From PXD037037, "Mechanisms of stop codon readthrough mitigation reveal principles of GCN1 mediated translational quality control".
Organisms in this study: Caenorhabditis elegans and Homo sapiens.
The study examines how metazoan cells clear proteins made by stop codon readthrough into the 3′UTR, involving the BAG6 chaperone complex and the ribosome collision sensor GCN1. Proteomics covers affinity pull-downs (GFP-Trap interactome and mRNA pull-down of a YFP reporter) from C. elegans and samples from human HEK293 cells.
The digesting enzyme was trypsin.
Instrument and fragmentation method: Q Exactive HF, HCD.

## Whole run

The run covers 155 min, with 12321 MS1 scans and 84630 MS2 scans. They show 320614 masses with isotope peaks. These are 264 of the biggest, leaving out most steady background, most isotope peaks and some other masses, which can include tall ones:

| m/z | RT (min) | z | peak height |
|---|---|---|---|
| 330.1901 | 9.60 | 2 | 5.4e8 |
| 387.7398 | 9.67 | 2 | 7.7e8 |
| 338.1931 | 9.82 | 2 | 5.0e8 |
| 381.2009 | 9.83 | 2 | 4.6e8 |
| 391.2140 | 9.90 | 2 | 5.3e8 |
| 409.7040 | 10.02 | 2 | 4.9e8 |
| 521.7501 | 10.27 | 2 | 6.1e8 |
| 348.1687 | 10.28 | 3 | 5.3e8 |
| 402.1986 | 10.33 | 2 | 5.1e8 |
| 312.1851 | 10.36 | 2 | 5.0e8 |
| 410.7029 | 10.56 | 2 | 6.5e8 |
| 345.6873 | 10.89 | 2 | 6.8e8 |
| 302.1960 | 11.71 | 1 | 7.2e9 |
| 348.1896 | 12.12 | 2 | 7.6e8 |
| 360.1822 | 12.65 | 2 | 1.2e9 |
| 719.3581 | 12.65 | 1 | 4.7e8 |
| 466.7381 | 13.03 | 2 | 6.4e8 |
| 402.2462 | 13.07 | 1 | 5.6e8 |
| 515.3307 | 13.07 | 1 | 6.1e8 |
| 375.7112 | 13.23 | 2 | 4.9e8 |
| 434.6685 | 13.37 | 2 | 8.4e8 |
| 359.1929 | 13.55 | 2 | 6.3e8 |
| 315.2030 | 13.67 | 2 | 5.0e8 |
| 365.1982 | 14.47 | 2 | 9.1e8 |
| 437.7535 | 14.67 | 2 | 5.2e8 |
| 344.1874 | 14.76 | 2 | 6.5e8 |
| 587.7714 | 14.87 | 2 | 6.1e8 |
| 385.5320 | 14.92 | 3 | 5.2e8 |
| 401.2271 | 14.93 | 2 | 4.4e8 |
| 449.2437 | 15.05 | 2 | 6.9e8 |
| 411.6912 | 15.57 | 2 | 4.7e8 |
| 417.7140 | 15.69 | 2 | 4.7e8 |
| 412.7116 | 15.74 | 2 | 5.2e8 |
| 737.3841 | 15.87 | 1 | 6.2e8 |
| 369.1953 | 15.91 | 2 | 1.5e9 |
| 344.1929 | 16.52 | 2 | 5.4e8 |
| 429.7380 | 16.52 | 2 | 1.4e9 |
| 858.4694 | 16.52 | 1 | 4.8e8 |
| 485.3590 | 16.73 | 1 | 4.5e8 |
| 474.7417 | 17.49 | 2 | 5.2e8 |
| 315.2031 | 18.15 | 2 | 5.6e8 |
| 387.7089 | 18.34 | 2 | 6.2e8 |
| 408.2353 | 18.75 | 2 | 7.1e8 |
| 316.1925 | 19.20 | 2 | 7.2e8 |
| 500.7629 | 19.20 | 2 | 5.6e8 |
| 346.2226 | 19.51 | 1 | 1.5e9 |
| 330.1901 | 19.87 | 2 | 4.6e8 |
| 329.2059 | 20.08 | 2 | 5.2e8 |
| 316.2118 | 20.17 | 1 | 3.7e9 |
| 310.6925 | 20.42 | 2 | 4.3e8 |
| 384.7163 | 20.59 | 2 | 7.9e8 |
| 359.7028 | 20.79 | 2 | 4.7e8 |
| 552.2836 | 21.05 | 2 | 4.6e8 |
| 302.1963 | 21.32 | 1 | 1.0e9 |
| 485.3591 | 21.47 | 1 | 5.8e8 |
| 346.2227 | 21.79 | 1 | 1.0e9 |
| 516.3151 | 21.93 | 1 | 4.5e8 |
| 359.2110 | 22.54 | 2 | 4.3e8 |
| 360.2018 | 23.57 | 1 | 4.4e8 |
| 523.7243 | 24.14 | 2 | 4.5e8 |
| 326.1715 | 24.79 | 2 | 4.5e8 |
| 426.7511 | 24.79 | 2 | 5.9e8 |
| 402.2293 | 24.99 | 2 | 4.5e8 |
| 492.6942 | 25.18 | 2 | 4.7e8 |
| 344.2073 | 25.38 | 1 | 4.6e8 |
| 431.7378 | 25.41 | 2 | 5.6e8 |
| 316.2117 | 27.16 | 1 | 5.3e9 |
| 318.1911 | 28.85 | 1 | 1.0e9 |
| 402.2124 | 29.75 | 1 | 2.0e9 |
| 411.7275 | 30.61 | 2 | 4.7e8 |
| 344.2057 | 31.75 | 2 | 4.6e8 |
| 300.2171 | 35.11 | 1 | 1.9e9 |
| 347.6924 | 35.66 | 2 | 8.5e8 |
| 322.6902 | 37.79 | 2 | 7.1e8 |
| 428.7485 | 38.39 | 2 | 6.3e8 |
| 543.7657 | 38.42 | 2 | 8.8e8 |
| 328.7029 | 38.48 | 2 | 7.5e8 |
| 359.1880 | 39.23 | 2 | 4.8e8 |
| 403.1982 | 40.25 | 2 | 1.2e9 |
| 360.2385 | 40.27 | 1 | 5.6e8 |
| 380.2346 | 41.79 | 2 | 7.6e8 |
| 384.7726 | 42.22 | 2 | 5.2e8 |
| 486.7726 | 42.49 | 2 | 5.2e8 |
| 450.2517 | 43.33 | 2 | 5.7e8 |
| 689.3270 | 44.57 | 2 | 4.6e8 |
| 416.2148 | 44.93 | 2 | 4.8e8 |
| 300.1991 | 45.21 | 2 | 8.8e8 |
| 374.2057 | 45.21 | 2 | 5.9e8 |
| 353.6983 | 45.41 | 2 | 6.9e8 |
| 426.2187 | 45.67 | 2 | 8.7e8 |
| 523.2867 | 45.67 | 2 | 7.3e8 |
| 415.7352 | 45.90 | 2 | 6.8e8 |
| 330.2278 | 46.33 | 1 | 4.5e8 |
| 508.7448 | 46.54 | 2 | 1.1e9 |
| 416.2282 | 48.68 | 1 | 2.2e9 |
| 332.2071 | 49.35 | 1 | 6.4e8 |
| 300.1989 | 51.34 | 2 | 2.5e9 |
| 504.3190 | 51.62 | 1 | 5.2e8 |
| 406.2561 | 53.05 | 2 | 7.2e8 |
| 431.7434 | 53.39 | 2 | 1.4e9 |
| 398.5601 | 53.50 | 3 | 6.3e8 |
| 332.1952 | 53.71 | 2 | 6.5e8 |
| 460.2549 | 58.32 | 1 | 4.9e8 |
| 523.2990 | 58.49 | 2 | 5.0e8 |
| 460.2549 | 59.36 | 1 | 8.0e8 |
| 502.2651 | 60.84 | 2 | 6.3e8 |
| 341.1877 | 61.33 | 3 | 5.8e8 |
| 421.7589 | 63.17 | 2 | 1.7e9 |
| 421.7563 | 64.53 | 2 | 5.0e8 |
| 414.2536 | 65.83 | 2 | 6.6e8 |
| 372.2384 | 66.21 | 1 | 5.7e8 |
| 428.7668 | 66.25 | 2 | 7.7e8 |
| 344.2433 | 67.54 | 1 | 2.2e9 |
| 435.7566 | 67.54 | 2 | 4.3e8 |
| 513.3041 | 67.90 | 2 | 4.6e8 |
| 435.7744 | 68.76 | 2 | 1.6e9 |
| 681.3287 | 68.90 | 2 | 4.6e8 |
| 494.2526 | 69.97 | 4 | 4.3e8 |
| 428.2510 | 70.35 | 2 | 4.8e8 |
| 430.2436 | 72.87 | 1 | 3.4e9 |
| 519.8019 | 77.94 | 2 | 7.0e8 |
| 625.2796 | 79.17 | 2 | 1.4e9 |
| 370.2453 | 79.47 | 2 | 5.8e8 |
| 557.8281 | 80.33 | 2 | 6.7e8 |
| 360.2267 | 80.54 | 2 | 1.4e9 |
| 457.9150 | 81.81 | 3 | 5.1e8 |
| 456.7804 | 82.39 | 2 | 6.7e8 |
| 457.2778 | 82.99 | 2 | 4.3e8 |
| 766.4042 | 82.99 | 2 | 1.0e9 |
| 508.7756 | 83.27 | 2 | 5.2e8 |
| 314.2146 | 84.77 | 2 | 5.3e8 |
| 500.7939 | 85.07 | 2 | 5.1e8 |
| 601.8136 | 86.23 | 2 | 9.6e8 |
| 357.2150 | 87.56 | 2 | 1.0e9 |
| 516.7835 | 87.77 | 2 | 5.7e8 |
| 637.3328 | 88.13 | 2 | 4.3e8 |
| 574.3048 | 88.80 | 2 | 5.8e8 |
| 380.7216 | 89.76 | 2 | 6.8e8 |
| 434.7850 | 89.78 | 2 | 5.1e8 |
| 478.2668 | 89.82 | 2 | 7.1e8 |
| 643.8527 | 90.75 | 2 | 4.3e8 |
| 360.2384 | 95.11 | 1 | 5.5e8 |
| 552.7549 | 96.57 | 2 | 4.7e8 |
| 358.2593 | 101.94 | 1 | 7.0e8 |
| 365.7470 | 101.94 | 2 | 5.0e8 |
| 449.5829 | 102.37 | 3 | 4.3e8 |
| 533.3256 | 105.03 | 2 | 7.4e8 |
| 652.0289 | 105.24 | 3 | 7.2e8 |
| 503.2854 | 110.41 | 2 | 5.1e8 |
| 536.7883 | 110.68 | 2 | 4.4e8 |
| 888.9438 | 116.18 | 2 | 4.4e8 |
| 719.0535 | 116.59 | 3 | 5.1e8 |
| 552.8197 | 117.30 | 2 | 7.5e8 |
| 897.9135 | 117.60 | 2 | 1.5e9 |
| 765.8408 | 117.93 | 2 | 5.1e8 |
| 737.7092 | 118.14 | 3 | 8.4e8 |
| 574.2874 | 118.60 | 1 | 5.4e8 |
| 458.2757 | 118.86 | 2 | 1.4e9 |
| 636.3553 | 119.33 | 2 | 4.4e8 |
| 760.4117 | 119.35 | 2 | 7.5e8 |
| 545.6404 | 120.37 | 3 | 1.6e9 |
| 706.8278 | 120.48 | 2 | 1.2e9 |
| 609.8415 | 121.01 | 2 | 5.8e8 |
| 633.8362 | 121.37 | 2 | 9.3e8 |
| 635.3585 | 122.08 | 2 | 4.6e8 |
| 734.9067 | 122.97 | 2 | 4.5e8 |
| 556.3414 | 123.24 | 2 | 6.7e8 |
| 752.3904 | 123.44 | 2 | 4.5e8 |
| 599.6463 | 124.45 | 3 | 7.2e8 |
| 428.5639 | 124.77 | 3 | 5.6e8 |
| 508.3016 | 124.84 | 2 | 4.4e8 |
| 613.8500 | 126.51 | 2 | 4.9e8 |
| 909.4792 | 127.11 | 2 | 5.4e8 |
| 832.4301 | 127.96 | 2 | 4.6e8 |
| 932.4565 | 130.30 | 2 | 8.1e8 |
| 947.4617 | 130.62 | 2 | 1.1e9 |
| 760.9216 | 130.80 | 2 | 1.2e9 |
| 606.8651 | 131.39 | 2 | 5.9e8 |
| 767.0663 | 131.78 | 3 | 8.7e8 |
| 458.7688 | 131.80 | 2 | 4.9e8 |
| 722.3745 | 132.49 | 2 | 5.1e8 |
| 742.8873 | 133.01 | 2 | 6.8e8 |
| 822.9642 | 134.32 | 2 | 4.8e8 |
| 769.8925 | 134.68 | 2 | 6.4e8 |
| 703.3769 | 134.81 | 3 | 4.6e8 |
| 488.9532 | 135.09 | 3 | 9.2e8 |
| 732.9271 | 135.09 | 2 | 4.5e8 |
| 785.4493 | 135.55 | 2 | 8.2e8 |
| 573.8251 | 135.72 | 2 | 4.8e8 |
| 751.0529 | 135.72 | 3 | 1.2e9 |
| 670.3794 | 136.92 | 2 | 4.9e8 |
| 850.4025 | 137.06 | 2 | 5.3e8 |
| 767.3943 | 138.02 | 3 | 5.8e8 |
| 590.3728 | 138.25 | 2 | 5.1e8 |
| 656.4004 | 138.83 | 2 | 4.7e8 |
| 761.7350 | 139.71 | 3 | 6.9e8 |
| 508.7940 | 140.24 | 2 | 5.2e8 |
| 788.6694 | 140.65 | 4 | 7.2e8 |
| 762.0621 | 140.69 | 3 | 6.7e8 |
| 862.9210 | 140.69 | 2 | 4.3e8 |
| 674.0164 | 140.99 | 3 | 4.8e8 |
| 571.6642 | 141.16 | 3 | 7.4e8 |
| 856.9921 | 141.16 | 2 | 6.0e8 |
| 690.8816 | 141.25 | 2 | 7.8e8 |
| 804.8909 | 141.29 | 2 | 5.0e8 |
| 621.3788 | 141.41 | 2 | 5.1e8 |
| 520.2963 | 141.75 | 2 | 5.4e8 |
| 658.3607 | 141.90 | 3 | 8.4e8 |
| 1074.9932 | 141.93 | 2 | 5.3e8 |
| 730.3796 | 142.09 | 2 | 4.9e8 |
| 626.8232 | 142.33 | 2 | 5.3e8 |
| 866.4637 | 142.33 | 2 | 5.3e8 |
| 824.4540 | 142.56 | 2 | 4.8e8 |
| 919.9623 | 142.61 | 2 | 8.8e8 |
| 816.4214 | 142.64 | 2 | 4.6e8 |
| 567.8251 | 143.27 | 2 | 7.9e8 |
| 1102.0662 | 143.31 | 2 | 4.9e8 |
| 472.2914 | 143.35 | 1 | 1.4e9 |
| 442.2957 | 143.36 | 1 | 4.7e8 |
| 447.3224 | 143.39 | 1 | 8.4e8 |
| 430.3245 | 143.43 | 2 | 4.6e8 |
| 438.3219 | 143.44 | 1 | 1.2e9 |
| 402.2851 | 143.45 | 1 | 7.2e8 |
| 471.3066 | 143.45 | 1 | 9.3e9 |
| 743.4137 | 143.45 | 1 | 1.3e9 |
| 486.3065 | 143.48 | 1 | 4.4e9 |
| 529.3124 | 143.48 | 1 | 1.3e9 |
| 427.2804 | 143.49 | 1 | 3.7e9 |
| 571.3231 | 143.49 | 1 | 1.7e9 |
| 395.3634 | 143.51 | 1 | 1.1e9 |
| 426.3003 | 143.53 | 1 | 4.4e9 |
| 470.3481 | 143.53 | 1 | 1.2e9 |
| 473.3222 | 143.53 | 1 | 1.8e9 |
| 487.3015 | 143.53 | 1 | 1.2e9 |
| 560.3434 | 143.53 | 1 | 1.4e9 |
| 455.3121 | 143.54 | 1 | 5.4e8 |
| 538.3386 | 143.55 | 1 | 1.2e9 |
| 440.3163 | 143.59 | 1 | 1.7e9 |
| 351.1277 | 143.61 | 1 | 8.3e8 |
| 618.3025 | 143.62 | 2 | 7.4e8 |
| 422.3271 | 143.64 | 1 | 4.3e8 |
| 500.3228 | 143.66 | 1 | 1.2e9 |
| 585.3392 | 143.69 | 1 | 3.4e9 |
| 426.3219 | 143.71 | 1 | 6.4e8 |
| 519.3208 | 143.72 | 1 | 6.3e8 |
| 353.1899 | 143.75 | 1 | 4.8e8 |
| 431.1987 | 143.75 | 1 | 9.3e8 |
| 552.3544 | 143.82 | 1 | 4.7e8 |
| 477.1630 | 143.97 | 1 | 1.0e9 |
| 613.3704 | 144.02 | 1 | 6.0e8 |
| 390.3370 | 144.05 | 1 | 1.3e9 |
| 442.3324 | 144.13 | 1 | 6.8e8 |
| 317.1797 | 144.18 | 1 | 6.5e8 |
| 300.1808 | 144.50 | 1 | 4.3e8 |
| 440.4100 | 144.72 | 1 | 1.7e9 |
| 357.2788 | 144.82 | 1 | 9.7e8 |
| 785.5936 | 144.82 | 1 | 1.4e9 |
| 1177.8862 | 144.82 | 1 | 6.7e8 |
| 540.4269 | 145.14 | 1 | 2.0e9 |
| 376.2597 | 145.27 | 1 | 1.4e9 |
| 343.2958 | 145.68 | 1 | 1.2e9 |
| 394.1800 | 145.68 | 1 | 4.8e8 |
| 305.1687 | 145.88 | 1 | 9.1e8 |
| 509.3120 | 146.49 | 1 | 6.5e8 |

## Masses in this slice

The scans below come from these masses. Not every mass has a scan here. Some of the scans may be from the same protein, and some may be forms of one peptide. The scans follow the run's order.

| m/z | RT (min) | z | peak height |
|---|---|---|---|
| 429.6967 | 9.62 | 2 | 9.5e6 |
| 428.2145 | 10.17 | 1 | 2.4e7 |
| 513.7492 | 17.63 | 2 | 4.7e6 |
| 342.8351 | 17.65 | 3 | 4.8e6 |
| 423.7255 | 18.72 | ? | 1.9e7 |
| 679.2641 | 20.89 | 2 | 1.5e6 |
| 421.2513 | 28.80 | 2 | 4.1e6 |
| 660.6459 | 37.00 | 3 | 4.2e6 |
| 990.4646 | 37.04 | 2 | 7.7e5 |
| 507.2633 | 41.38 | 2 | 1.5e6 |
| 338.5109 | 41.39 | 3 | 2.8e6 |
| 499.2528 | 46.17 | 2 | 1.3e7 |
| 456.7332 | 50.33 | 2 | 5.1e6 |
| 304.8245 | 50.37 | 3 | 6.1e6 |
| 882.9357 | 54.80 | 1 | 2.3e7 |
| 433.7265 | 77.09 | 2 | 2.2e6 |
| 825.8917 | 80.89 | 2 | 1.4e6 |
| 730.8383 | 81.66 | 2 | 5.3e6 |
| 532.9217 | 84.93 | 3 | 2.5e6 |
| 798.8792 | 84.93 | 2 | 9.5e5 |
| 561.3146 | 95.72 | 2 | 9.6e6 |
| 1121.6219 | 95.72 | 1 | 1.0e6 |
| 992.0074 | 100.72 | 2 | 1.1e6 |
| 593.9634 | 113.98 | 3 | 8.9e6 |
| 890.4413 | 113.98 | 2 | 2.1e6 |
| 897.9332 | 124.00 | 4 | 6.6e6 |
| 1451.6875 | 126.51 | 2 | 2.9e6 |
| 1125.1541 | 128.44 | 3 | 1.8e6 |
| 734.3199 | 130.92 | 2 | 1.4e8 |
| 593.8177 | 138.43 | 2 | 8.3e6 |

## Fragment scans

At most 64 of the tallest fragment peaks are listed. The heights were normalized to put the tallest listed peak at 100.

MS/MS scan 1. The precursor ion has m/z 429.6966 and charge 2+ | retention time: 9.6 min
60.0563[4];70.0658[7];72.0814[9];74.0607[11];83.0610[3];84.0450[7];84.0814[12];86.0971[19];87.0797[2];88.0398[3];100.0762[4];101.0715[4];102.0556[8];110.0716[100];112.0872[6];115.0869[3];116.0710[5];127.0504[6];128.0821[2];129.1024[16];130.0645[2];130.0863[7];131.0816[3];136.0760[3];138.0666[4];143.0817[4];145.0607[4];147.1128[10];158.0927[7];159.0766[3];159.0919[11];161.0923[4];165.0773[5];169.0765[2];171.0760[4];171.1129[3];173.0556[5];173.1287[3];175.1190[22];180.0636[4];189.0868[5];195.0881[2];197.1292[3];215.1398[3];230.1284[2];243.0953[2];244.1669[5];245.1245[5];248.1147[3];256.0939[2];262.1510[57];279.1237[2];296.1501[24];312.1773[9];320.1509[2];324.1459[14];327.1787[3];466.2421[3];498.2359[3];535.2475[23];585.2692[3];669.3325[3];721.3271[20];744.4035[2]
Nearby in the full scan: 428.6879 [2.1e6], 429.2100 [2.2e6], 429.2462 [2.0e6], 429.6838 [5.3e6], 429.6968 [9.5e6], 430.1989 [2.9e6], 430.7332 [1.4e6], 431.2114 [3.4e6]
Matches:
1) HWASDSR (90%)
Labelled peaks: Imm-D 88.04, Imm-H 110.07, Imm-R-NH3 112.09, internal AS-CO 131.08, y1-NH3 158.09, internal AS 159.08, Imm-W 159.09, y1 175.12, y2-NH3 245.12, y2 262.15, a2 296.15, b2 324.15, y5 535.25, y6 721.33

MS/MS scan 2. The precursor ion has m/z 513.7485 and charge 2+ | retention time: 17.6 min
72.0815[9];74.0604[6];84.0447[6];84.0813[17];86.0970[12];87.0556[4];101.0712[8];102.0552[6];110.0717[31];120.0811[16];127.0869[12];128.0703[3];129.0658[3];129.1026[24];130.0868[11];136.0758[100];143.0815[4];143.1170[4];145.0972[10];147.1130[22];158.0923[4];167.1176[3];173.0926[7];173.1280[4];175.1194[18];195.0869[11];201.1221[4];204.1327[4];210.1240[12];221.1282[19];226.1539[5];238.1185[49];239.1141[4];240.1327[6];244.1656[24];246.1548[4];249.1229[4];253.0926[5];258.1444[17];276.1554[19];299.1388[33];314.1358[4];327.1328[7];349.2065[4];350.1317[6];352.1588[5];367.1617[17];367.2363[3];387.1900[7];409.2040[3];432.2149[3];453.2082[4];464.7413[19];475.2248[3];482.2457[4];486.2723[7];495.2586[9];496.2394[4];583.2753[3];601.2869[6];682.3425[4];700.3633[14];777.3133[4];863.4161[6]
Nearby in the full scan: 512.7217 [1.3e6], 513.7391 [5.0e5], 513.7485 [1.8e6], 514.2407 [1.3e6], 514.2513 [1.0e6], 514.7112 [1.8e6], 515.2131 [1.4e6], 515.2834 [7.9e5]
Matches:
1) YYVDHTTK (99%)
Labelled peaks: Imm-V 72.08, Imm-T 74.06, Imm-K-NH3 84.08, Imm-H 110.07, y1-H2O 129.10, y1-NH3 130.09, Imm-Y 136.08, y1 147.11, a2 299.14, b2 327.13, y3 349.21, internal VDH 352.16, y7++ 432.21, internal VDHT 453.21, y4 486.27, y5-H2O 583.28, y5 601.29, y6-H2O 682.34, y6 700.36, y7 863.42

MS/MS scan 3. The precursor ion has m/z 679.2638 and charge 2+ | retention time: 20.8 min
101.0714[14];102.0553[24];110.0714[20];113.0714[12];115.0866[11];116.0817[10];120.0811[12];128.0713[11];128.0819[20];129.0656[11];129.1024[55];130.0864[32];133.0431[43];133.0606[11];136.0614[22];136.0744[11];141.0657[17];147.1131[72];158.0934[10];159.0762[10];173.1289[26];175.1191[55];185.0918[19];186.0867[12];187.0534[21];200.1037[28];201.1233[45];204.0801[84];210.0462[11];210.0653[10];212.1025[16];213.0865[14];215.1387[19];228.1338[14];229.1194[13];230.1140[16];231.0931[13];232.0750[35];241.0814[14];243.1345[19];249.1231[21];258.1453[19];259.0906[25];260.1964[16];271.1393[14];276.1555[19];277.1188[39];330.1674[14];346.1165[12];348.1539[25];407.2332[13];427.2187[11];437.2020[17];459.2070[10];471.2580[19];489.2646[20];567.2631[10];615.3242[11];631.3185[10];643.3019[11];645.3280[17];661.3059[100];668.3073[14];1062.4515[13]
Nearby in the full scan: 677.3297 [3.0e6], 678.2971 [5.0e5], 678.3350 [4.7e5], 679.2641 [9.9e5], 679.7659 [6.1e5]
Matches:
1) C[Carbamidomethyl]ANNDDTC[Carbamidomethyl]M[Oxidation]LK (99%)
Labelled peaks: y1-H2O 129.10, y1-NH3 130.09, a1 133.04, y1 147.11, a2 204.08, b2 232.08, y2 260.20, b3 346.12, y3 407.23, y4 567.26, y5 668.31, y9-CH4SO 1062.45

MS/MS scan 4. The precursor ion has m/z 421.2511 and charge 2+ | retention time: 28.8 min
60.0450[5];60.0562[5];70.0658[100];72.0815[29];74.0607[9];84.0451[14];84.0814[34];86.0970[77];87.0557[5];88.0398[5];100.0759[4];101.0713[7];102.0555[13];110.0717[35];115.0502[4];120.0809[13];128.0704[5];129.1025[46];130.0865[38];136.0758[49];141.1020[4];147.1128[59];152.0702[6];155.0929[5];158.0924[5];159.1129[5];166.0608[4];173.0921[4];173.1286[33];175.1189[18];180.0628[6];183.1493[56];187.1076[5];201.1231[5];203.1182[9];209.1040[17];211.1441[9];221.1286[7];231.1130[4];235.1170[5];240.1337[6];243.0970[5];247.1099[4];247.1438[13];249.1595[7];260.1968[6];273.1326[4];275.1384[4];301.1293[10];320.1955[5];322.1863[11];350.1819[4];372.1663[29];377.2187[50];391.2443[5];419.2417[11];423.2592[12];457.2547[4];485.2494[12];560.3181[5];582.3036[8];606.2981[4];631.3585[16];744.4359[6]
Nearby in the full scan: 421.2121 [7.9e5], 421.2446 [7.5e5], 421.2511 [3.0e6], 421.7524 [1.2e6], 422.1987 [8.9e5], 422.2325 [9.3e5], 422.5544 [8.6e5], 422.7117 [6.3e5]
Matches:
1) PIAHYIK (99%)
Labelled peaks: Imm-P 70.07, Imm-K-NH3 84.08, Imm-L/I 86.10, Imm-H 110.07, y1-H2O 129.10, y1-NH3 130.09, Imm-Y 136.08, y1 147.11, a2 183.15, internal AH 209.10, b2 211.14, y2 260.20, internal HY-CO 273.13, internal HY 301.13, internal IAH 322.19, internal AHY 372.17, a4 391.24, b4 419.24, y3 423.26, internal IAHY 485.25, y4 560.32, b5 582.30, y5 631.36, y6 744.44

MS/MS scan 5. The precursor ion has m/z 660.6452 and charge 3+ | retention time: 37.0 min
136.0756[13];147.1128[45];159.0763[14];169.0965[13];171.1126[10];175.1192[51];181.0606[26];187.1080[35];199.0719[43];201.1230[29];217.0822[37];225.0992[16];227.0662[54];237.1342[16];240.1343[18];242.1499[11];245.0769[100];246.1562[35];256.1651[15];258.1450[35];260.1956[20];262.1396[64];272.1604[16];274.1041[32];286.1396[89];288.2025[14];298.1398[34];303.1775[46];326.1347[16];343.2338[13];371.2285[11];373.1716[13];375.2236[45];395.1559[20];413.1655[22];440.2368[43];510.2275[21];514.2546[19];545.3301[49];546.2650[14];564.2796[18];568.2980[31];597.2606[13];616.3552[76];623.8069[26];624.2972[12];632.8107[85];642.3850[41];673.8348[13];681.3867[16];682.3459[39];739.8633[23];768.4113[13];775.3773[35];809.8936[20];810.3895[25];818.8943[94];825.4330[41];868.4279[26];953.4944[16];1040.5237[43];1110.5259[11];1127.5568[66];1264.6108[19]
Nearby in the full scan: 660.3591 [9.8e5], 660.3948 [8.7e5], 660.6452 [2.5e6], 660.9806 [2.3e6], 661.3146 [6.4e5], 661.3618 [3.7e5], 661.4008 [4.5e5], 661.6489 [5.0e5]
Matches:
1) EDVSADVHSSQGSLQHQR (99%)
Labelled peaks: internal SA 159.08, internal VS-H2O 169.10, y1 175.12, internal VS 187.11, internal SL 201.12, a2 217.08, internal HS 225.10, b2-H2O 227.07, internal VH 237.13, internal VSA-H2O 240.13, internal LQ 242.15, b2 245.08, internal VSA 258.15, internal SAD 274.10, internal ADV 286.14, y2 303.18, b3-H2O 326.13, internal DVSA 373.17, b4-H2O 413.17, y3 440.24, y15+++ 546.27, y10++ 564.28, y4 568.30, y11-H2O++ 623.81, y11-NH3++ 624.30, y11++ 632.81, y12-NH3++ 673.83, y12++ 682.35, y13++ 739.86, y6 768.41, y14++ 775.38, y15-H2O++ 809.89, y15-H2O++ 13C 810.39, y15++ 818.89, y7 825.43, y16++ 868.43, y8 953.49, y9 1040.52, y10-NH3 1110.53, y10 1127.56, y11 1264.61

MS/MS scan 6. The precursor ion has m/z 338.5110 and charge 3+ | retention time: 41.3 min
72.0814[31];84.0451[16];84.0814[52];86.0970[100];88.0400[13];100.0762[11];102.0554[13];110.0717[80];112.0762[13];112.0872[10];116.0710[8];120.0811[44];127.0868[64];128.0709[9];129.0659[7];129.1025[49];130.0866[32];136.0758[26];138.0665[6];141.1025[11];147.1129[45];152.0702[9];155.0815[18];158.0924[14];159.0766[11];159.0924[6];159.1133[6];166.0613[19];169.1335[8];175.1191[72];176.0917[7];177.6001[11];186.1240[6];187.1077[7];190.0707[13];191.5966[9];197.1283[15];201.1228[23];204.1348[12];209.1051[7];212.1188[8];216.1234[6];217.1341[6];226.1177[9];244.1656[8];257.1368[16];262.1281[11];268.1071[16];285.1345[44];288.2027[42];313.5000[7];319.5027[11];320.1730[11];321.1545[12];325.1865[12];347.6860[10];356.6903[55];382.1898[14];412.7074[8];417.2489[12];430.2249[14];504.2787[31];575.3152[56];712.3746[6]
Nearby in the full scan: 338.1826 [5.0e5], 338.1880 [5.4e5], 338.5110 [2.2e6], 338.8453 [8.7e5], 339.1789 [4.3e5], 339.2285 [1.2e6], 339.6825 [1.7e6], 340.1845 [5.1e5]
Matches:
1) GPFHASELR (99%)
Labelled peaks: Imm-E-H2O 84.05, Imm-L/I 86.10, Imm-E 102.06, Imm-H 110.07, Imm-R-NH3 112.09, Imm-F 120.08, a2 127.09, b2 155.08, y1-NH3 158.09, internal AS 159.08, y1 175.12, internal HA 209.11, internal FH 285.13, y2 288.20, y8+++ 319.50, y6-H2O++ 347.69, y6++ 356.69, internal PFH 382.19, y3 417.25, y7++ 430.22, y4 504.28, y5 575.32, y6 712.37

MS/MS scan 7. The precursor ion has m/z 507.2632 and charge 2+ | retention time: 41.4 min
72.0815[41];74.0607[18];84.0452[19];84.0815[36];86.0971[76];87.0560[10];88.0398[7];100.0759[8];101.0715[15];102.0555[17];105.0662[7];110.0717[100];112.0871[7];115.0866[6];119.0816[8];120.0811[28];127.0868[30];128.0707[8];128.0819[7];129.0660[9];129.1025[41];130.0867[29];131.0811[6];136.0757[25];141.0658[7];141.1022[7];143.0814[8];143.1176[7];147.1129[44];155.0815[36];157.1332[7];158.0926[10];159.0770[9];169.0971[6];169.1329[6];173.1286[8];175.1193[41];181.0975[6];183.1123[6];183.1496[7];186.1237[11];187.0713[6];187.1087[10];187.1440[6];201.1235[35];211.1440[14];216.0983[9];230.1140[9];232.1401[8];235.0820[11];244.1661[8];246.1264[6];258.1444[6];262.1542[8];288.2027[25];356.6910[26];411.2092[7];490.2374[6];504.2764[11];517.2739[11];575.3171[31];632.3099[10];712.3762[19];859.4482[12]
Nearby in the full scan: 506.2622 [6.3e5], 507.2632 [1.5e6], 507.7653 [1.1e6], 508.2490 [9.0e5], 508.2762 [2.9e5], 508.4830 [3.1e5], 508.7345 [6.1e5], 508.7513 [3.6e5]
The same neutral mass as scan 6, in a different charge state and at about the same time. The peaks in common include that scan's b2, y1, y2, y4, y5, y6 and y6++.
Matches:
1) GPFHASELR (99%)
Labelled peaks: Imm-E-H2O 84.05, Imm-L/I 86.10, Imm-E 102.06, Imm-H 110.07, Imm-R-NH3 112.09, Imm-F 120.08, a2 127.09, internal AS-CO 131.08, internal AS-H2O 141.07, b2 155.08, y1-NH3 158.09, internal AS 159.08, y1 175.12, y2 288.20, y6++ 356.69, y4 504.28, y5 575.32, y6 712.38, y7 859.45

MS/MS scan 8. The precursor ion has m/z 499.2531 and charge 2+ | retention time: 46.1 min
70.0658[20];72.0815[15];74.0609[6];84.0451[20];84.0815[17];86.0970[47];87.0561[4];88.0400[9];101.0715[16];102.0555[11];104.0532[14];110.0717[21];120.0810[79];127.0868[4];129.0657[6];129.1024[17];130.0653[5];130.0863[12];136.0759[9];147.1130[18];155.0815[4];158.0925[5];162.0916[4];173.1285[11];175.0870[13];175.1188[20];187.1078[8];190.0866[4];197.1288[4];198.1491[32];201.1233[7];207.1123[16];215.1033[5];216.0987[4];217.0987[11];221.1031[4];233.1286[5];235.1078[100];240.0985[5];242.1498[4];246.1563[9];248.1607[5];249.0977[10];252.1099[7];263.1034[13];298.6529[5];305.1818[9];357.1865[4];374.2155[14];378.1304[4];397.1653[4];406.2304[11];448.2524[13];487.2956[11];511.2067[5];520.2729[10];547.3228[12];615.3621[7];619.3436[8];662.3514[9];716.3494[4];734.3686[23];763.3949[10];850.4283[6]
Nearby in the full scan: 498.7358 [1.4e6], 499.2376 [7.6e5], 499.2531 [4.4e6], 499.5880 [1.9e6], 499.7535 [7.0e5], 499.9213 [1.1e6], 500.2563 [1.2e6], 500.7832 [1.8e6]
Matches:
1) FSTDVTTAR (99%)
Labelled peaks: Imm-V 72.08, Imm-T 74.06, Imm-D 88.04, Imm-F 120.08, y1-NH3 158.09, y1 175.12, a2 207.11, b2-H2O 217.10, b2 235.11, y2 246.16, y4 448.25, y5 547.32, y6 662.35, y7 763.39, y8 850.43
Likely interfering peptide: DFDVNTGTK, charge 2, m/z 498.74; its peaks: y1 147.11, y2 248.16, b2 263.10, y3 305.18, b3 378.13, y4 406.23, y5 520.27, y6 619.34, y7 734.37

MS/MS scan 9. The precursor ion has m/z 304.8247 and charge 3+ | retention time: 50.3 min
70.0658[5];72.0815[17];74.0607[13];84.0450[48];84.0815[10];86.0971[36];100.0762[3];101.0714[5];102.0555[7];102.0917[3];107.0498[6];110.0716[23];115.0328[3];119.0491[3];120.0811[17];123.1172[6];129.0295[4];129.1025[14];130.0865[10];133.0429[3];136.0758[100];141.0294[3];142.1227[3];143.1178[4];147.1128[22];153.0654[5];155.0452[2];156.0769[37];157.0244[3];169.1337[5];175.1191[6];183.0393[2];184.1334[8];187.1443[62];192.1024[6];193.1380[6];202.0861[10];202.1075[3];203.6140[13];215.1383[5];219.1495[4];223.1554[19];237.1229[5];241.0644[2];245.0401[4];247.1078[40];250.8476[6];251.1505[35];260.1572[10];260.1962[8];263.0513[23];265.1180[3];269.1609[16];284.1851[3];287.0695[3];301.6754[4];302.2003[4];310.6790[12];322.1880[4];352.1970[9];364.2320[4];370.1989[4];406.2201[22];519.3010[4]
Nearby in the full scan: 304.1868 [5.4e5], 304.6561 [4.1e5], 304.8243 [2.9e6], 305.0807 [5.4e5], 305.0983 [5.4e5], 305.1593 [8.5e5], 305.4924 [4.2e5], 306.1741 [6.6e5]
Matches:
1) EYTIHIH (95%)
Labelled peaks: Imm-T 74.06, Imm-E-H2O 84.05, Imm-L/I 86.10, a1 102.06, Imm-H 110.07, Imm-Y 136.08, y1 156.08, y3++ 203.61, y2-H2O 251.15, y4++ 260.16, a2 265.12, y2 269.16, y5-H2O++ 301.68, y5++ 310.68, internal TIH 352.20, internal IHI 364.23, y3 406.22, y4 519.30

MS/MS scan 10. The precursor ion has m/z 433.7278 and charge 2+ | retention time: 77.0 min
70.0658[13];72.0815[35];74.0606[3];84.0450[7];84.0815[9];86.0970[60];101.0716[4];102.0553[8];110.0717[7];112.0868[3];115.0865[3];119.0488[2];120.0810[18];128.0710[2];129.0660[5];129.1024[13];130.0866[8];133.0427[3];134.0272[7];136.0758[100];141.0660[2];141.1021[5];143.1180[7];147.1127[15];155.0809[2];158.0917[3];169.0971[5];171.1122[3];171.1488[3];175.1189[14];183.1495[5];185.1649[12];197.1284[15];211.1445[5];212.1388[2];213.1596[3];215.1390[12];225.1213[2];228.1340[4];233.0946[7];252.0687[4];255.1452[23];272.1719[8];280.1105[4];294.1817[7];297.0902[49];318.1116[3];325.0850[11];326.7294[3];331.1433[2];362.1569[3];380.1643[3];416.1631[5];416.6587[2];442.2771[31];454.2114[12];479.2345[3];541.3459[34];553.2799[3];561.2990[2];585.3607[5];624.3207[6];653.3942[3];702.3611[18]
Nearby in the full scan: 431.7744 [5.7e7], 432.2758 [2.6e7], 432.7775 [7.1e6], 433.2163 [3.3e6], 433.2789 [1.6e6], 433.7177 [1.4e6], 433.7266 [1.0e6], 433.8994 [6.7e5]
Matches:
1) ELAVC[Carbamidomethyl]FK (99%)
Labelled peaks: Imm-V 72.08, Imm-E-H2O 84.05, Imm-K-NH3 84.08, Imm-L/I 86.10, a1 102.06, Imm-F 120.08, y1-H2O 129.10, y1-NH3 130.09, Imm-C(cam) 133.04, y1 147.11, a2 215.14, b2-H2O 225.12, y2 294.18, internal AVC[Carbamidomethyl] 331.14, y3 454.21, y4 553.28, y5 624.32

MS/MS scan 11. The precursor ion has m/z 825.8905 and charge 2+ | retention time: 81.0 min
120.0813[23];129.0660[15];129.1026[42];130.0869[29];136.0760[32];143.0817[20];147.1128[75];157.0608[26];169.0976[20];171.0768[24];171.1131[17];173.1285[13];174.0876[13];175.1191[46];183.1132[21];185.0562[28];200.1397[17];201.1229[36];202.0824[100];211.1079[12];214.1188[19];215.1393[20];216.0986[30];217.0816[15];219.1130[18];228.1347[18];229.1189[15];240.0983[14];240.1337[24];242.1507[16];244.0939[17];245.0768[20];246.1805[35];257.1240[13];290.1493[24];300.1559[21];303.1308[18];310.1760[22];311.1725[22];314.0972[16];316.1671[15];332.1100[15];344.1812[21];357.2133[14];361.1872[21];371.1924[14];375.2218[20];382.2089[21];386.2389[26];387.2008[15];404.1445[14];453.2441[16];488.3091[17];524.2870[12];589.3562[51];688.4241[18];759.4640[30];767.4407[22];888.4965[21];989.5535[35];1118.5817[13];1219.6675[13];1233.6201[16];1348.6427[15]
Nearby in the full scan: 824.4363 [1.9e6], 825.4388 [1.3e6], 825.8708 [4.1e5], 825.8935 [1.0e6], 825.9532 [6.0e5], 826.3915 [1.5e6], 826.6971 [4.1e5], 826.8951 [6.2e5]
Matches:
1) SNTDDETEAVTLEVK (99%)
Labelled peaks: y1-H2O 129.10, y1-NH3 130.09, y1 147.11, a2 174.09, b2-NH3 185.06, b2 202.08, y2 246.18, internal EAV 300.16, b3 303.13, internal TDD-H2O 314.10, internal TDD 332.11, internal TLE 344.18, y3-H2O 357.21, y3 375.22, y4 488.31, y5 589.36, y6 688.42, y7 759.46, y8 888.50, y9 989.55, y10 1118.58, y11 1233.62, y12 1348.64

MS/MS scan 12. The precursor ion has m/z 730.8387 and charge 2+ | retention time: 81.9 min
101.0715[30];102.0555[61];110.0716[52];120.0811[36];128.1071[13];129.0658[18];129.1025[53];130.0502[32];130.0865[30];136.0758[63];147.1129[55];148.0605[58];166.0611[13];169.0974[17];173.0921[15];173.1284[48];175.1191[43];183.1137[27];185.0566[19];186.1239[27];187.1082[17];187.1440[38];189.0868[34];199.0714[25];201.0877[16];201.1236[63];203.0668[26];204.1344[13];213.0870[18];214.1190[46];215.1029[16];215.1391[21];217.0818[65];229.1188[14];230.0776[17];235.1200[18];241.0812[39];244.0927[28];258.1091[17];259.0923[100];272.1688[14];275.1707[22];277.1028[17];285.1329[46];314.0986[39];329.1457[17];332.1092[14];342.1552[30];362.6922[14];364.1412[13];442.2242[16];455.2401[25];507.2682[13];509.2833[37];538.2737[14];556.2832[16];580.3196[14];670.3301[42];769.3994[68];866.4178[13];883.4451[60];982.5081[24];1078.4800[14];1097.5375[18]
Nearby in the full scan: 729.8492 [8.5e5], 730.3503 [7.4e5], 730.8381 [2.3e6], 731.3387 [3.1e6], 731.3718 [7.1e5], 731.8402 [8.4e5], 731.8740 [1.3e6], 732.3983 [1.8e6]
Matches:
1) FHGLTNVNVDSEE (99%)
Labelled peaks: Imm-E 102.06, Imm-H 110.07, Imm-F 120.08, y1-H2O 130.05, y1 148.06, y2-H2O 259.09, y2 277.10, b2 285.13, internal DSE-H2O 314.10, internal NVD 329.15, internal DSE 332.11, b3 342.16, b8++ 442.22, b4 455.24, b5-H2O 538.27, b5 556.28, b6 670.33, b7 769.40, b8-NH3 866.42, b8 883.45, b9 982.51, b10 1097.54

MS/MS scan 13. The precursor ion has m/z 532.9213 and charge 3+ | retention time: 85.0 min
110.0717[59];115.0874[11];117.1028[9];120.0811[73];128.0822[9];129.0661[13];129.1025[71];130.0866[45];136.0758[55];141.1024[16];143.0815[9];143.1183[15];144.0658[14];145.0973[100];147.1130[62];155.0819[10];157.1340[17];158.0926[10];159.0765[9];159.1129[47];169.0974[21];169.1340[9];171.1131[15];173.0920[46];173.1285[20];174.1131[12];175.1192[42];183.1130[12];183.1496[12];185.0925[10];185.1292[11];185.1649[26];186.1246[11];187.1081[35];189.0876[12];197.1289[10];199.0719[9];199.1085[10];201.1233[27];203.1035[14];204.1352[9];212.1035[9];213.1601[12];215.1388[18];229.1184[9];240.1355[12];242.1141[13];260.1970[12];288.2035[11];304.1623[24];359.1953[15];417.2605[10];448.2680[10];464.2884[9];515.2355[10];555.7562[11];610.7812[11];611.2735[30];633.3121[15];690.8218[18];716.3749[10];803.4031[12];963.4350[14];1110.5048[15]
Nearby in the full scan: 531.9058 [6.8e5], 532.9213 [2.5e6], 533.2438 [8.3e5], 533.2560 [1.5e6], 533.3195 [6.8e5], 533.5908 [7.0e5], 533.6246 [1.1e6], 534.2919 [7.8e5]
Matches:
1) TASVQFC[Carbamidomethyl]SHDGFLK (99%)
Labelled peaks: Imm-H 110.07, Imm-F 120.08, y1-H2O 129.10, y1-NH3 130.09, a2 145.10, y1 147.11, b2-H2O 155.08, internal AS 159.08, internal SV-CO 159.11, internal SV-H2O 169.10, b2 173.09, internal SV 187.11, y3++ 204.14, b3-H2O 242.11, y2 260.20, b4 359.20, y4 464.29, y9++ 555.76, y10-H2O++ 610.78, y10-NH3++ 611.27, y6 716.37, y7 803.40, y8 963.44, y9 1110.50

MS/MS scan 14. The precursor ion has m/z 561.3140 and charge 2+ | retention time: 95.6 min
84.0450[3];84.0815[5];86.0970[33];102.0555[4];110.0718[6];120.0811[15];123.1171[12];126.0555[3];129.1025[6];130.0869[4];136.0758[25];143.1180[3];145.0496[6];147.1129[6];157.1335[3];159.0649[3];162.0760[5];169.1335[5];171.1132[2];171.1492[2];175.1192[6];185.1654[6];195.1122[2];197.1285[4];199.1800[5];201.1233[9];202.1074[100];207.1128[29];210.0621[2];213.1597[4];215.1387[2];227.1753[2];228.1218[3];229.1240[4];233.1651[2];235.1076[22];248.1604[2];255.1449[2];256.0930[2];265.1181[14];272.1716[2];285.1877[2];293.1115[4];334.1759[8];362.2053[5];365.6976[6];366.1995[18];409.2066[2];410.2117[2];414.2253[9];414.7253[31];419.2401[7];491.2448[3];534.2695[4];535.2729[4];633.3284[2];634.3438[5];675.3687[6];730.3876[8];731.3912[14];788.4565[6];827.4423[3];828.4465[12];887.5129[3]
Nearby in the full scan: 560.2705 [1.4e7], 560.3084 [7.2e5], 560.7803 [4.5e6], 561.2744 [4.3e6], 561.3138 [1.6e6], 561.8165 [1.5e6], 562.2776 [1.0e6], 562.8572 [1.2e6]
Matches:
1) SFVILAENTK (99%)
Labelled peaks: Imm-E-H2O 84.05, Imm-K-NH3 84.08, Imm-L/I 86.10, Imm-E 102.06, Imm-F 120.08, y1-H2O 129.10, y1-NH3 130.09, y1 147.11, a2 207.11, b2 235.11, y2 248.16, b3 334.18, y3 362.21, y4 491.24, y6 675.37, y7 788.46, y8 887.51

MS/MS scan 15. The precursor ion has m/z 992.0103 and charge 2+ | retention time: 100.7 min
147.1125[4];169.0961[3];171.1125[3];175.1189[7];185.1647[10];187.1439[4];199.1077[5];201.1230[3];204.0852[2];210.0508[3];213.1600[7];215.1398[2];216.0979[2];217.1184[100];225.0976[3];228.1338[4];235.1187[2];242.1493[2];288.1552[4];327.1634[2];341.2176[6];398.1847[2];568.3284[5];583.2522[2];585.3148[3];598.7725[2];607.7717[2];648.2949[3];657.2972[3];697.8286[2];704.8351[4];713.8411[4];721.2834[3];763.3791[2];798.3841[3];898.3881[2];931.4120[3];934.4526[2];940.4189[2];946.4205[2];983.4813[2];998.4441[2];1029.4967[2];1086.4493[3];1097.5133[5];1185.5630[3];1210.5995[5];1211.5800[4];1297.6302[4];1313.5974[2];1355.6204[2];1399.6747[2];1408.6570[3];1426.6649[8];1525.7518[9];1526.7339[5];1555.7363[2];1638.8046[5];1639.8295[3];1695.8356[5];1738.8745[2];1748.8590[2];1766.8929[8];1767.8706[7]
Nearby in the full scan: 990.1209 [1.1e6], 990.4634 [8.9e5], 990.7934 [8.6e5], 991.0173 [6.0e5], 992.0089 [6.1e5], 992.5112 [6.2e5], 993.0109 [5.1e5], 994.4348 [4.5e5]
Matches:
1) IVQSTTNSEHLSEVLGAPT (99%)
Labelled peaks: internal AP 169.10, internal LG 171.11, a2 185.16, y2-H2O 199.11, internal LS 201.12, b2 213.16, internal QS 216.10, y2 217.12, internal VQ 228.13, internal LGA 242.15, y3 288.16, y4-H2O 327.16, b3 341.22, b13-H2O++ 704.84, b13++ 713.84, b14++ 763.38, p-NH3++ 983.48, b10 1097.51, b11 1210.60, b12 1297.63, b13-H2O 1408.66, b13 1426.66, b14 1525.75, y15 1555.74, b15 1638.80, b16 1695.84, b17-H2O 1748.86, b17 1766.89

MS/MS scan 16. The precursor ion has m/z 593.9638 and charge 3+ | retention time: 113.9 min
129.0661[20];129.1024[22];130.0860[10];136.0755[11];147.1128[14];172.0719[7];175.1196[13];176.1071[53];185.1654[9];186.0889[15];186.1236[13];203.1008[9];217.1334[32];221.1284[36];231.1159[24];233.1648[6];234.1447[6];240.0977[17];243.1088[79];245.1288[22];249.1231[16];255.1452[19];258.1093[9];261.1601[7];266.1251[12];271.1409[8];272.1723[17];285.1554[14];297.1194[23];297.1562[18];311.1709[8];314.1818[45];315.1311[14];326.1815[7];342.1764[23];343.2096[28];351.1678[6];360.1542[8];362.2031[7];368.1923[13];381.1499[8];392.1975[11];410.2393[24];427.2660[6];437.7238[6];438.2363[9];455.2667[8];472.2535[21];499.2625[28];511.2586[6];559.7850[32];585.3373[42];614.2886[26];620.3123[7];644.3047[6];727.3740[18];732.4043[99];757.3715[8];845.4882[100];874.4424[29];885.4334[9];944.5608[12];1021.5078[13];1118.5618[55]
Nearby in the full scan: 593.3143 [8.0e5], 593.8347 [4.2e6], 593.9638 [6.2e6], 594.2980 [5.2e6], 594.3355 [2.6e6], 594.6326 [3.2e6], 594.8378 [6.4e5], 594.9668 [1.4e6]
Matches:
1) FTEQGVPFFIDHQSK (99%)
Labelled peaks: y1-H2O 129.10, y1-NH3 130.09, y1 147.11, a2 221.13, b2-H2O 231.12, y2 234.14, b2 249.12, internal QGV 285.16, internal EQG-H2O 297.12, internal EQG 315.13, b3-H2O 360.15, y3 362.20, internal DHQ 381.15, internal PFF 392.20, y7++ 437.72, y4 499.26, y8++ 511.26, y9++ 559.79, y5 614.29, b6-H2O 644.30, y6 727.37, y13-H2O++ 757.37, y7 874.44, y8 1021.51, y9 1118.56
Likely interfering peptide: AGNVLFLEAPR, charge 2, m/z 593.84; its peaks: b2 129.07, y1 175.12, b3 243.11, y2 272.17, b4 342.18, y3 343.21, y4 472.25, y5 585.34, y6 732.40, y7 845.49, y8 944.56

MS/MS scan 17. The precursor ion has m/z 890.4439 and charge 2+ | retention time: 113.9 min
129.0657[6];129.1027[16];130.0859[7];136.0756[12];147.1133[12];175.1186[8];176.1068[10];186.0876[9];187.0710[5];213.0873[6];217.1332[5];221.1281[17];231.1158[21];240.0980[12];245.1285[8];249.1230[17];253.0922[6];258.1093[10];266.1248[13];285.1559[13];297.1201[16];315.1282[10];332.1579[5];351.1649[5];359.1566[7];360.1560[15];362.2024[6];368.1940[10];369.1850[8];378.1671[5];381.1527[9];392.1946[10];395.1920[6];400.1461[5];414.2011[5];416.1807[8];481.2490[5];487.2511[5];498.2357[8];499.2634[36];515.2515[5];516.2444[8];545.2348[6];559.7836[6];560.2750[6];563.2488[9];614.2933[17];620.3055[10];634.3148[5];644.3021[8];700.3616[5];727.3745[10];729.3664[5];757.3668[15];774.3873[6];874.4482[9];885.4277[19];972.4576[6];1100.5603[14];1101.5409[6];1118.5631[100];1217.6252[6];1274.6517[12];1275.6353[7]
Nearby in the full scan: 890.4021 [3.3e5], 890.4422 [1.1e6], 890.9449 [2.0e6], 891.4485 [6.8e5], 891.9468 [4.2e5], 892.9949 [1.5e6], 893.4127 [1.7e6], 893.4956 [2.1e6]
The same neutral mass as scan 16, in a different charge state and at about the same time. Shared peaks include that scan's y1, y3, y4, y5, y6, y7, y9 and y9++.
Matches:
1) FTEQGVPFFIDHQSK (99%)
Labelled peaks: y1-H2O 129.10, y1-NH3 130.09, y1 147.11, internal QG 186.09, internal PF-CO 217.13, a2 221.13, b2-H2O 231.12, internal EQ-H2O 240.10, internal PF 245.13, b2 249.12, internal DH 253.09, internal EQ 258.11, internal HQ 266.12, internal QGV 285.16, internal EQG-H2O 297.12, internal EQG 315.13, internal TEQ 359.16, b3-H2O 360.16, y3 362.20, b3 378.17, internal DHQ 381.15, internal PFF 392.19, internal EQGV 414.20, internal TEQG 416.18, y4-H2O 481.25, y4 499.26, b5-H2O 545.23, y9++ 559.78, b5 563.25, y5 614.29, internal PFFID 620.31, b6-H2O 644.30, y6 727.37, y13-H2O++ 757.37, y7 874.45, y9-H2O 1100.56, y9-NH3 1101.54, y9 1118.56, y10 1217.63, y11 1274.65

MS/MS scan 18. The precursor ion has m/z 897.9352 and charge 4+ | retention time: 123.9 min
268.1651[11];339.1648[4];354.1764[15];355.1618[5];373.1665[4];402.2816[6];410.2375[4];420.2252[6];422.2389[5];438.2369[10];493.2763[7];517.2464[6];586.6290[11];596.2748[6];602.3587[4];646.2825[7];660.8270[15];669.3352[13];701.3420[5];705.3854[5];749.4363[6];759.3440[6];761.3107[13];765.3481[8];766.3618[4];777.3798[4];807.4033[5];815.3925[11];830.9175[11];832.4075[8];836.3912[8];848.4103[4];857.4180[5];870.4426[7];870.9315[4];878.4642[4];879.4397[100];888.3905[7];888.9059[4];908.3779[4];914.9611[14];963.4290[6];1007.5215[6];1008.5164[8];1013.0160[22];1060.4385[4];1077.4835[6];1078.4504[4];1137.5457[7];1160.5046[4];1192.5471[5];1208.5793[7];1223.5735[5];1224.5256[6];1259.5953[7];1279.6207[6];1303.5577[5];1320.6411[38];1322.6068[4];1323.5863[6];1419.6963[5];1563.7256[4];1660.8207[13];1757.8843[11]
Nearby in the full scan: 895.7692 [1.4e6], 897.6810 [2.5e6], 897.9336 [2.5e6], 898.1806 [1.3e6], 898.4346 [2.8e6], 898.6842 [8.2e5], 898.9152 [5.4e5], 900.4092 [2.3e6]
Matches:
1) NQPQQYEDFSTPQPVAPPGSVPTDEEFAEVRK picked at isotope +1 (90%)
Labelled peaks: internal PVA 268.17, internal PPGS 339.16, internal QPQ 354.18, y3 402.28, internal PQPV 422.24, internal PPGSV 438.24, internal PQPVA 493.28, y16+++ 586.63, b5 596.27, y5 602.36, internal PQQYE 646.28, y11++ 660.83, y12-H2O++ 701.34, y6 749.44, b6 759.34, internal PQQYED 761.31, y15++ 830.92, y16-H2O++ 870.44, y16-NH3++ 870.93, y7 878.46, y16++ 879.44, b7 888.39, y17++ 914.96, y8 1007.52, y8 13C 1008.52, y19++ 1013.02, y10 1223.57, y11 1320.64, y12 1419.70, y15 1660.82, y16 1757.88

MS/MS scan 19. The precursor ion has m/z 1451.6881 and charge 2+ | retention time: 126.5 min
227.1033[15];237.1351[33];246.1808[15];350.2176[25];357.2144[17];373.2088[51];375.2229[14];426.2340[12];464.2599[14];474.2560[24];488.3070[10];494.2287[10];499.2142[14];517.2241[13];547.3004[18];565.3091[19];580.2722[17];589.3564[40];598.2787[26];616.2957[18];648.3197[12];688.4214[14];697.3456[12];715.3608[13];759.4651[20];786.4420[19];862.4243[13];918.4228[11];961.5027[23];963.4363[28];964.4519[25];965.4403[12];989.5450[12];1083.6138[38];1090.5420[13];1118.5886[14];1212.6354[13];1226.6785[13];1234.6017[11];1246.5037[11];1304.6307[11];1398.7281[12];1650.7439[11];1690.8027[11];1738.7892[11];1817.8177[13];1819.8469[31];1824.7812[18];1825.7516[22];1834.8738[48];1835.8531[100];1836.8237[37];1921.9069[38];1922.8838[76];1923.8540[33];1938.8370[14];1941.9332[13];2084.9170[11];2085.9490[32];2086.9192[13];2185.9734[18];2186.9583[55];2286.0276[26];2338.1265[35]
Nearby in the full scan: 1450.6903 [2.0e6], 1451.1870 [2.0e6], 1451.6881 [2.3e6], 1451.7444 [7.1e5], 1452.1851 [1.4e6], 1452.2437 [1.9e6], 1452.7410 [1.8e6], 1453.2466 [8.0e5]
Matches:
1) GDIGSSVVTYSPSSN[Deamidated]TDDETEAVTLEVK picked at isotope +1 (75%)
2) GDIGSSVVTYSPSSNTDDETEAVTLEVK picked at isotope +2 (15%)
Labelled peaks for the leading candidate: y2 246.18, y3-H2O 357.21, internal SSVV 373.21, y3 375.22, y4 488.31, b6-H2O 499.21, b6 517.22, y5 589.36, b7-H2O 598.28, b7 616.30, y6 688.42, b8-H2O 697.35, b8 715.36, y7 759.47, y17++ 918.42, y9 989.55, y10 1118.59, b17-H2O 1650.74, y16 1738.79, y17-H2O 1817.82, y17 1835.85, y18 1922.88, y19 2085.95, y20 2186.96, y21 2286.03

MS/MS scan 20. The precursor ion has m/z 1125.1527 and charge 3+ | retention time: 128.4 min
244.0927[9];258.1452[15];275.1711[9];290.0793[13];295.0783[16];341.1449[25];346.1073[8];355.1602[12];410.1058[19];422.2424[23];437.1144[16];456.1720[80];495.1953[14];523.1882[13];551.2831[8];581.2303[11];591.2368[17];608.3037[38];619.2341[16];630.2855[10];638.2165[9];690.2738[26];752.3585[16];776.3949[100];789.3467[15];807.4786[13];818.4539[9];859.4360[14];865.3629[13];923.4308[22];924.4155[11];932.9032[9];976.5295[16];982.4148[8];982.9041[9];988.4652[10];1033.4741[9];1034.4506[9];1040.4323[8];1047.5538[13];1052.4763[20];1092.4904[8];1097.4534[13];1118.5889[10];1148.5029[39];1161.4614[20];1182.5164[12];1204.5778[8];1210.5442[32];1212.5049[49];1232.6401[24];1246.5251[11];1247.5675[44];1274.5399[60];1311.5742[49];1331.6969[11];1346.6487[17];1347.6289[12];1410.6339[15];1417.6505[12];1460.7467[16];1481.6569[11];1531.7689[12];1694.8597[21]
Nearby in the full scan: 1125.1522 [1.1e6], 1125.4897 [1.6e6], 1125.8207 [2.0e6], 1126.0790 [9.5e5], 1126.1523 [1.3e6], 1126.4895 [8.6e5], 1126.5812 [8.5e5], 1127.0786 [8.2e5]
Matches:
1) MM[Dioxidation]DIDSEHLGIPDQDYAVVC[Carbamidomethyl]EM[Oxidation]PAGEFQK (50%)
2) M[Dioxidation]MDIDSEHLGIPDQDYAVVC[Carbamidomethyl]EM[Oxidation]PAGEFQK (40%)
Labelled peaks for the leading candidate: internal DQ 244.09, y2-NH3 258.15, y2 275.17, internal C[Carbamidomethyl]E 290.08, b2 295.08, internal PDQ 341.14, internal PAGE 355.16, b3 410.11, y3 422.24, internal C[Carbamidomethyl]EM[Oxidation] 437.11, internal PDQD 456.17, a4 495.20, b4 523.19, y4 551.28, b10++ 581.23, y5 608.30, internal PDQDY 619.23, internal PAGEFQ 630.29, b5 638.22, internal PDQDYA 690.27, y7 776.39, y8-CH4SO 859.44, b15++ 865.36, y8 923.43, b17++ 982.41, y9-H2O 1034.45, y9 1052.48, y10-CH4SO 1148.50, b10 1161.46, y10 1212.50, y11-CH4SO 1247.57, b11 1274.54, y11 1311.57, y12-CH4SO 1346.65, y12 1410.63

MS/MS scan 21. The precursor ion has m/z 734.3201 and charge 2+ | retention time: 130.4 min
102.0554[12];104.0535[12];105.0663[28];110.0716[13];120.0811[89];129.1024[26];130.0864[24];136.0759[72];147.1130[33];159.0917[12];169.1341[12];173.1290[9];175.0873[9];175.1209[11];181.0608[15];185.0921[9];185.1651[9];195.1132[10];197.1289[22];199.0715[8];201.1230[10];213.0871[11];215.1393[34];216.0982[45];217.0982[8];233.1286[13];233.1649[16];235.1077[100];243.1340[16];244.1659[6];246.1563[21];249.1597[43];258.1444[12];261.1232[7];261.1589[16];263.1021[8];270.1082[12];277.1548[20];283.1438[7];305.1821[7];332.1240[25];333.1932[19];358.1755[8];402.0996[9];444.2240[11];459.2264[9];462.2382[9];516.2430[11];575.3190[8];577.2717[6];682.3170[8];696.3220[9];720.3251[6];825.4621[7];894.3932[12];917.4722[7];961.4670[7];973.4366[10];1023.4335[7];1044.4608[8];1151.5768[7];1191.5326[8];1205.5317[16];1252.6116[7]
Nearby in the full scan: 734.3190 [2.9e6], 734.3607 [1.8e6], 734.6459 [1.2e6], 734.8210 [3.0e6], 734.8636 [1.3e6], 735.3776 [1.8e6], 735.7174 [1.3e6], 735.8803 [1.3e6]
Matches: unidentified

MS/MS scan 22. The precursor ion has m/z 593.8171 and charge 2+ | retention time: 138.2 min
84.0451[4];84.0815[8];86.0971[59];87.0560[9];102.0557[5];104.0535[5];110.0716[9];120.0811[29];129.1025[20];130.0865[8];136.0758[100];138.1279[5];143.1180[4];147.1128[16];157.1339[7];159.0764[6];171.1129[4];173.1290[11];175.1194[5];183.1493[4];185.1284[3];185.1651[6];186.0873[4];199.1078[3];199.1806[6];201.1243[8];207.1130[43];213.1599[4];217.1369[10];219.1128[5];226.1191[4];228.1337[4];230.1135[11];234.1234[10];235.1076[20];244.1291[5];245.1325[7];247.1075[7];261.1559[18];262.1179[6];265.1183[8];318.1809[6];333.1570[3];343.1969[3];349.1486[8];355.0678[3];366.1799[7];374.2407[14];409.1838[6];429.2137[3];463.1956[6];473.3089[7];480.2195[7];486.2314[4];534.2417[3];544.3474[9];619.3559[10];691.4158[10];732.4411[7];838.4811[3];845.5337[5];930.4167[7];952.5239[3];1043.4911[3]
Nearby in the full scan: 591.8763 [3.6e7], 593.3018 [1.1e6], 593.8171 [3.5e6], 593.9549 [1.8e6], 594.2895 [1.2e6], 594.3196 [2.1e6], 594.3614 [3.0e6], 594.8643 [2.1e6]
Matches:
1) YANFFAVLNK (99%)
Labelled peaks: Imm-K-NH3 84.08, Imm-L/I 86.10, Imm-N 87.06, Imm-F 120.08, y1-H2O 129.10, y1-NH3 130.09, Imm-Y 136.08, internal AV-CO 143.12, y1 147.11, internal AV 171.11, internal VL-CO 185.17, internal AN 186.09, a2 207.11, internal VL 213.16, internal FA 219.11, internal LN 228.13, internal NF-CO 234.12, b2 235.11, y2-NH3 244.13, y2 261.16, internal NF 262.12, internal FAV 318.18, internal ANF 333.16, b3 349.15, internal FFA 366.18, y3 374.24, internal NFF 409.18, y4 473.31, y5 544.35, y6 691.42, y7 838.48, y8 952.52

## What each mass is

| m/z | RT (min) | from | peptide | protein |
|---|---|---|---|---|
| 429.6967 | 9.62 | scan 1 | HWASDSR | gpb-1 |
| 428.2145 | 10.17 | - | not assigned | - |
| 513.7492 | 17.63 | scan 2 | YYVDHTTK | wwp-1 |
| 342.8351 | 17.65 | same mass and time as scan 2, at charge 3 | YYVDHTTK | wwp-1 |
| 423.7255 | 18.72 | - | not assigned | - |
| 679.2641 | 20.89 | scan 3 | C[Carbamidomethyl]ANNDDTC[Carbamidomethyl]M[Oxidation]LK | pcn-1 |
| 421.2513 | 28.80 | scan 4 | PIAHYIK | Vacuolar protein sorting-associated protein VTA1 homolog (O45812) |
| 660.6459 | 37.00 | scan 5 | EDVSADVHSSQGSLQHQR | gfi-2 |
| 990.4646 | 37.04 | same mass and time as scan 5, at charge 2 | EDVSADVHSSQGSLQHQR | gfi-2 |
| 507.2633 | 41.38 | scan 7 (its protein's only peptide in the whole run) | GPFHASELR | cest-17 (rests on one peptide) |
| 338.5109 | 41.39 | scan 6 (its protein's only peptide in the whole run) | GPFHASELR | cest-17 (rests on one peptide) |
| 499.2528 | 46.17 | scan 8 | FSTDVTTAR | kola-2 |
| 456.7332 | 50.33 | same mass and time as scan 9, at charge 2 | EYTIHIH | rpl-31 |
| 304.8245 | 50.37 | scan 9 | EYTIHIH | rpl-31 |
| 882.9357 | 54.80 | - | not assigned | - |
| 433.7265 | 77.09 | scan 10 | ELAVC[Carbamidomethyl]FK | C27B7.9 |
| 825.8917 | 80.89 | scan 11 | SNTDDETEAVTLEVK | pcn-1 |
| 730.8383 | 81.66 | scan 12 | FHGLTNVNVDSEE | rpl-31 |
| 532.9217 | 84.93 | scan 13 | TASVQFC[Carbamidomethyl]SHDGFLK | kola-2 |
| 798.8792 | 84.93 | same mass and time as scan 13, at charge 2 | TASVQFC[Carbamidomethyl]SHDGFLK | kola-2 |
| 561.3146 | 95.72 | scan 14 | SFVILAENTK | kola-2 |
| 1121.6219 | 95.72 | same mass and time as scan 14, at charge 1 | SFVILAENTK | kola-2 |
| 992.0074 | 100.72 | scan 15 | IVQSTTNSEHLSEVLGAPT | kola-2 |
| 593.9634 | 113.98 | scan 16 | FTEQGVPFFIDHQSK | wwp-1 |
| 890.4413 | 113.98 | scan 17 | FTEQGVPFFIDHQSK | wwp-1 |
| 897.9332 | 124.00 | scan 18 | NQPQQYEDFSTPQPVAPPGSVPTDEEFAEVRK picked at isotope +1 | Vacuolar protein sorting-associated protein VTA1 homolog (O45812) |
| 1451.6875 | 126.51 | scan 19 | GDIGSSVVTYSPSSN[Deamidated]TDDETEAVTLEVK picked at isotope +1 (uncertain) | pcn-1 |
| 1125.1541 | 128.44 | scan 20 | MM[Dioxidation]DIDSEHLGIPDQDYAVVC[Carbamidomethyl]EM[Oxidation]PAGEFQK (site uncertain) | pcn-1 |
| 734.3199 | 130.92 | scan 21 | not assigned | - |
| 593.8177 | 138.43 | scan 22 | YANFFAVLNK | kola-2 |

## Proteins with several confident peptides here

- Scans 2, 16 and 17: 2 peptides of E3 ubiquitin-protein ligase wwp-1 (wwp-1, Q9N2Z7). These scans cover residues 236-243 and 376-390 of its 794 residues.
- Scans 3, 11, 19 and 20: 4 peptides of Proliferating cell nuclear antigen (pcn-1, O02115). These scans cover residues 81-91, 119-147 and 174-201 of its 263 residues.
- Scans 4 and 18: 2 peptides of Vacuolar protein sorting-associated protein VTA1 homolog (CELE_T23G11.7, O45812). These scans cover residues 11-17 and 250-281 of its 312 residues.
- Scans 8, 13, 14, 15 and 22: 5 peptides of EGF-like domain-containing protein (kola-2, Q21850). These scans cover residues 31-44, 536-545, 580-589, 1058-1076 and 1680-1688 of its 1943 residues.
- Scans 9 and 12: 2 peptides of Large ribosomal subunit protein eL31 (rpl-31, Q9U332). These scans cover residues 20-26 and 110-122 of its 122 residues.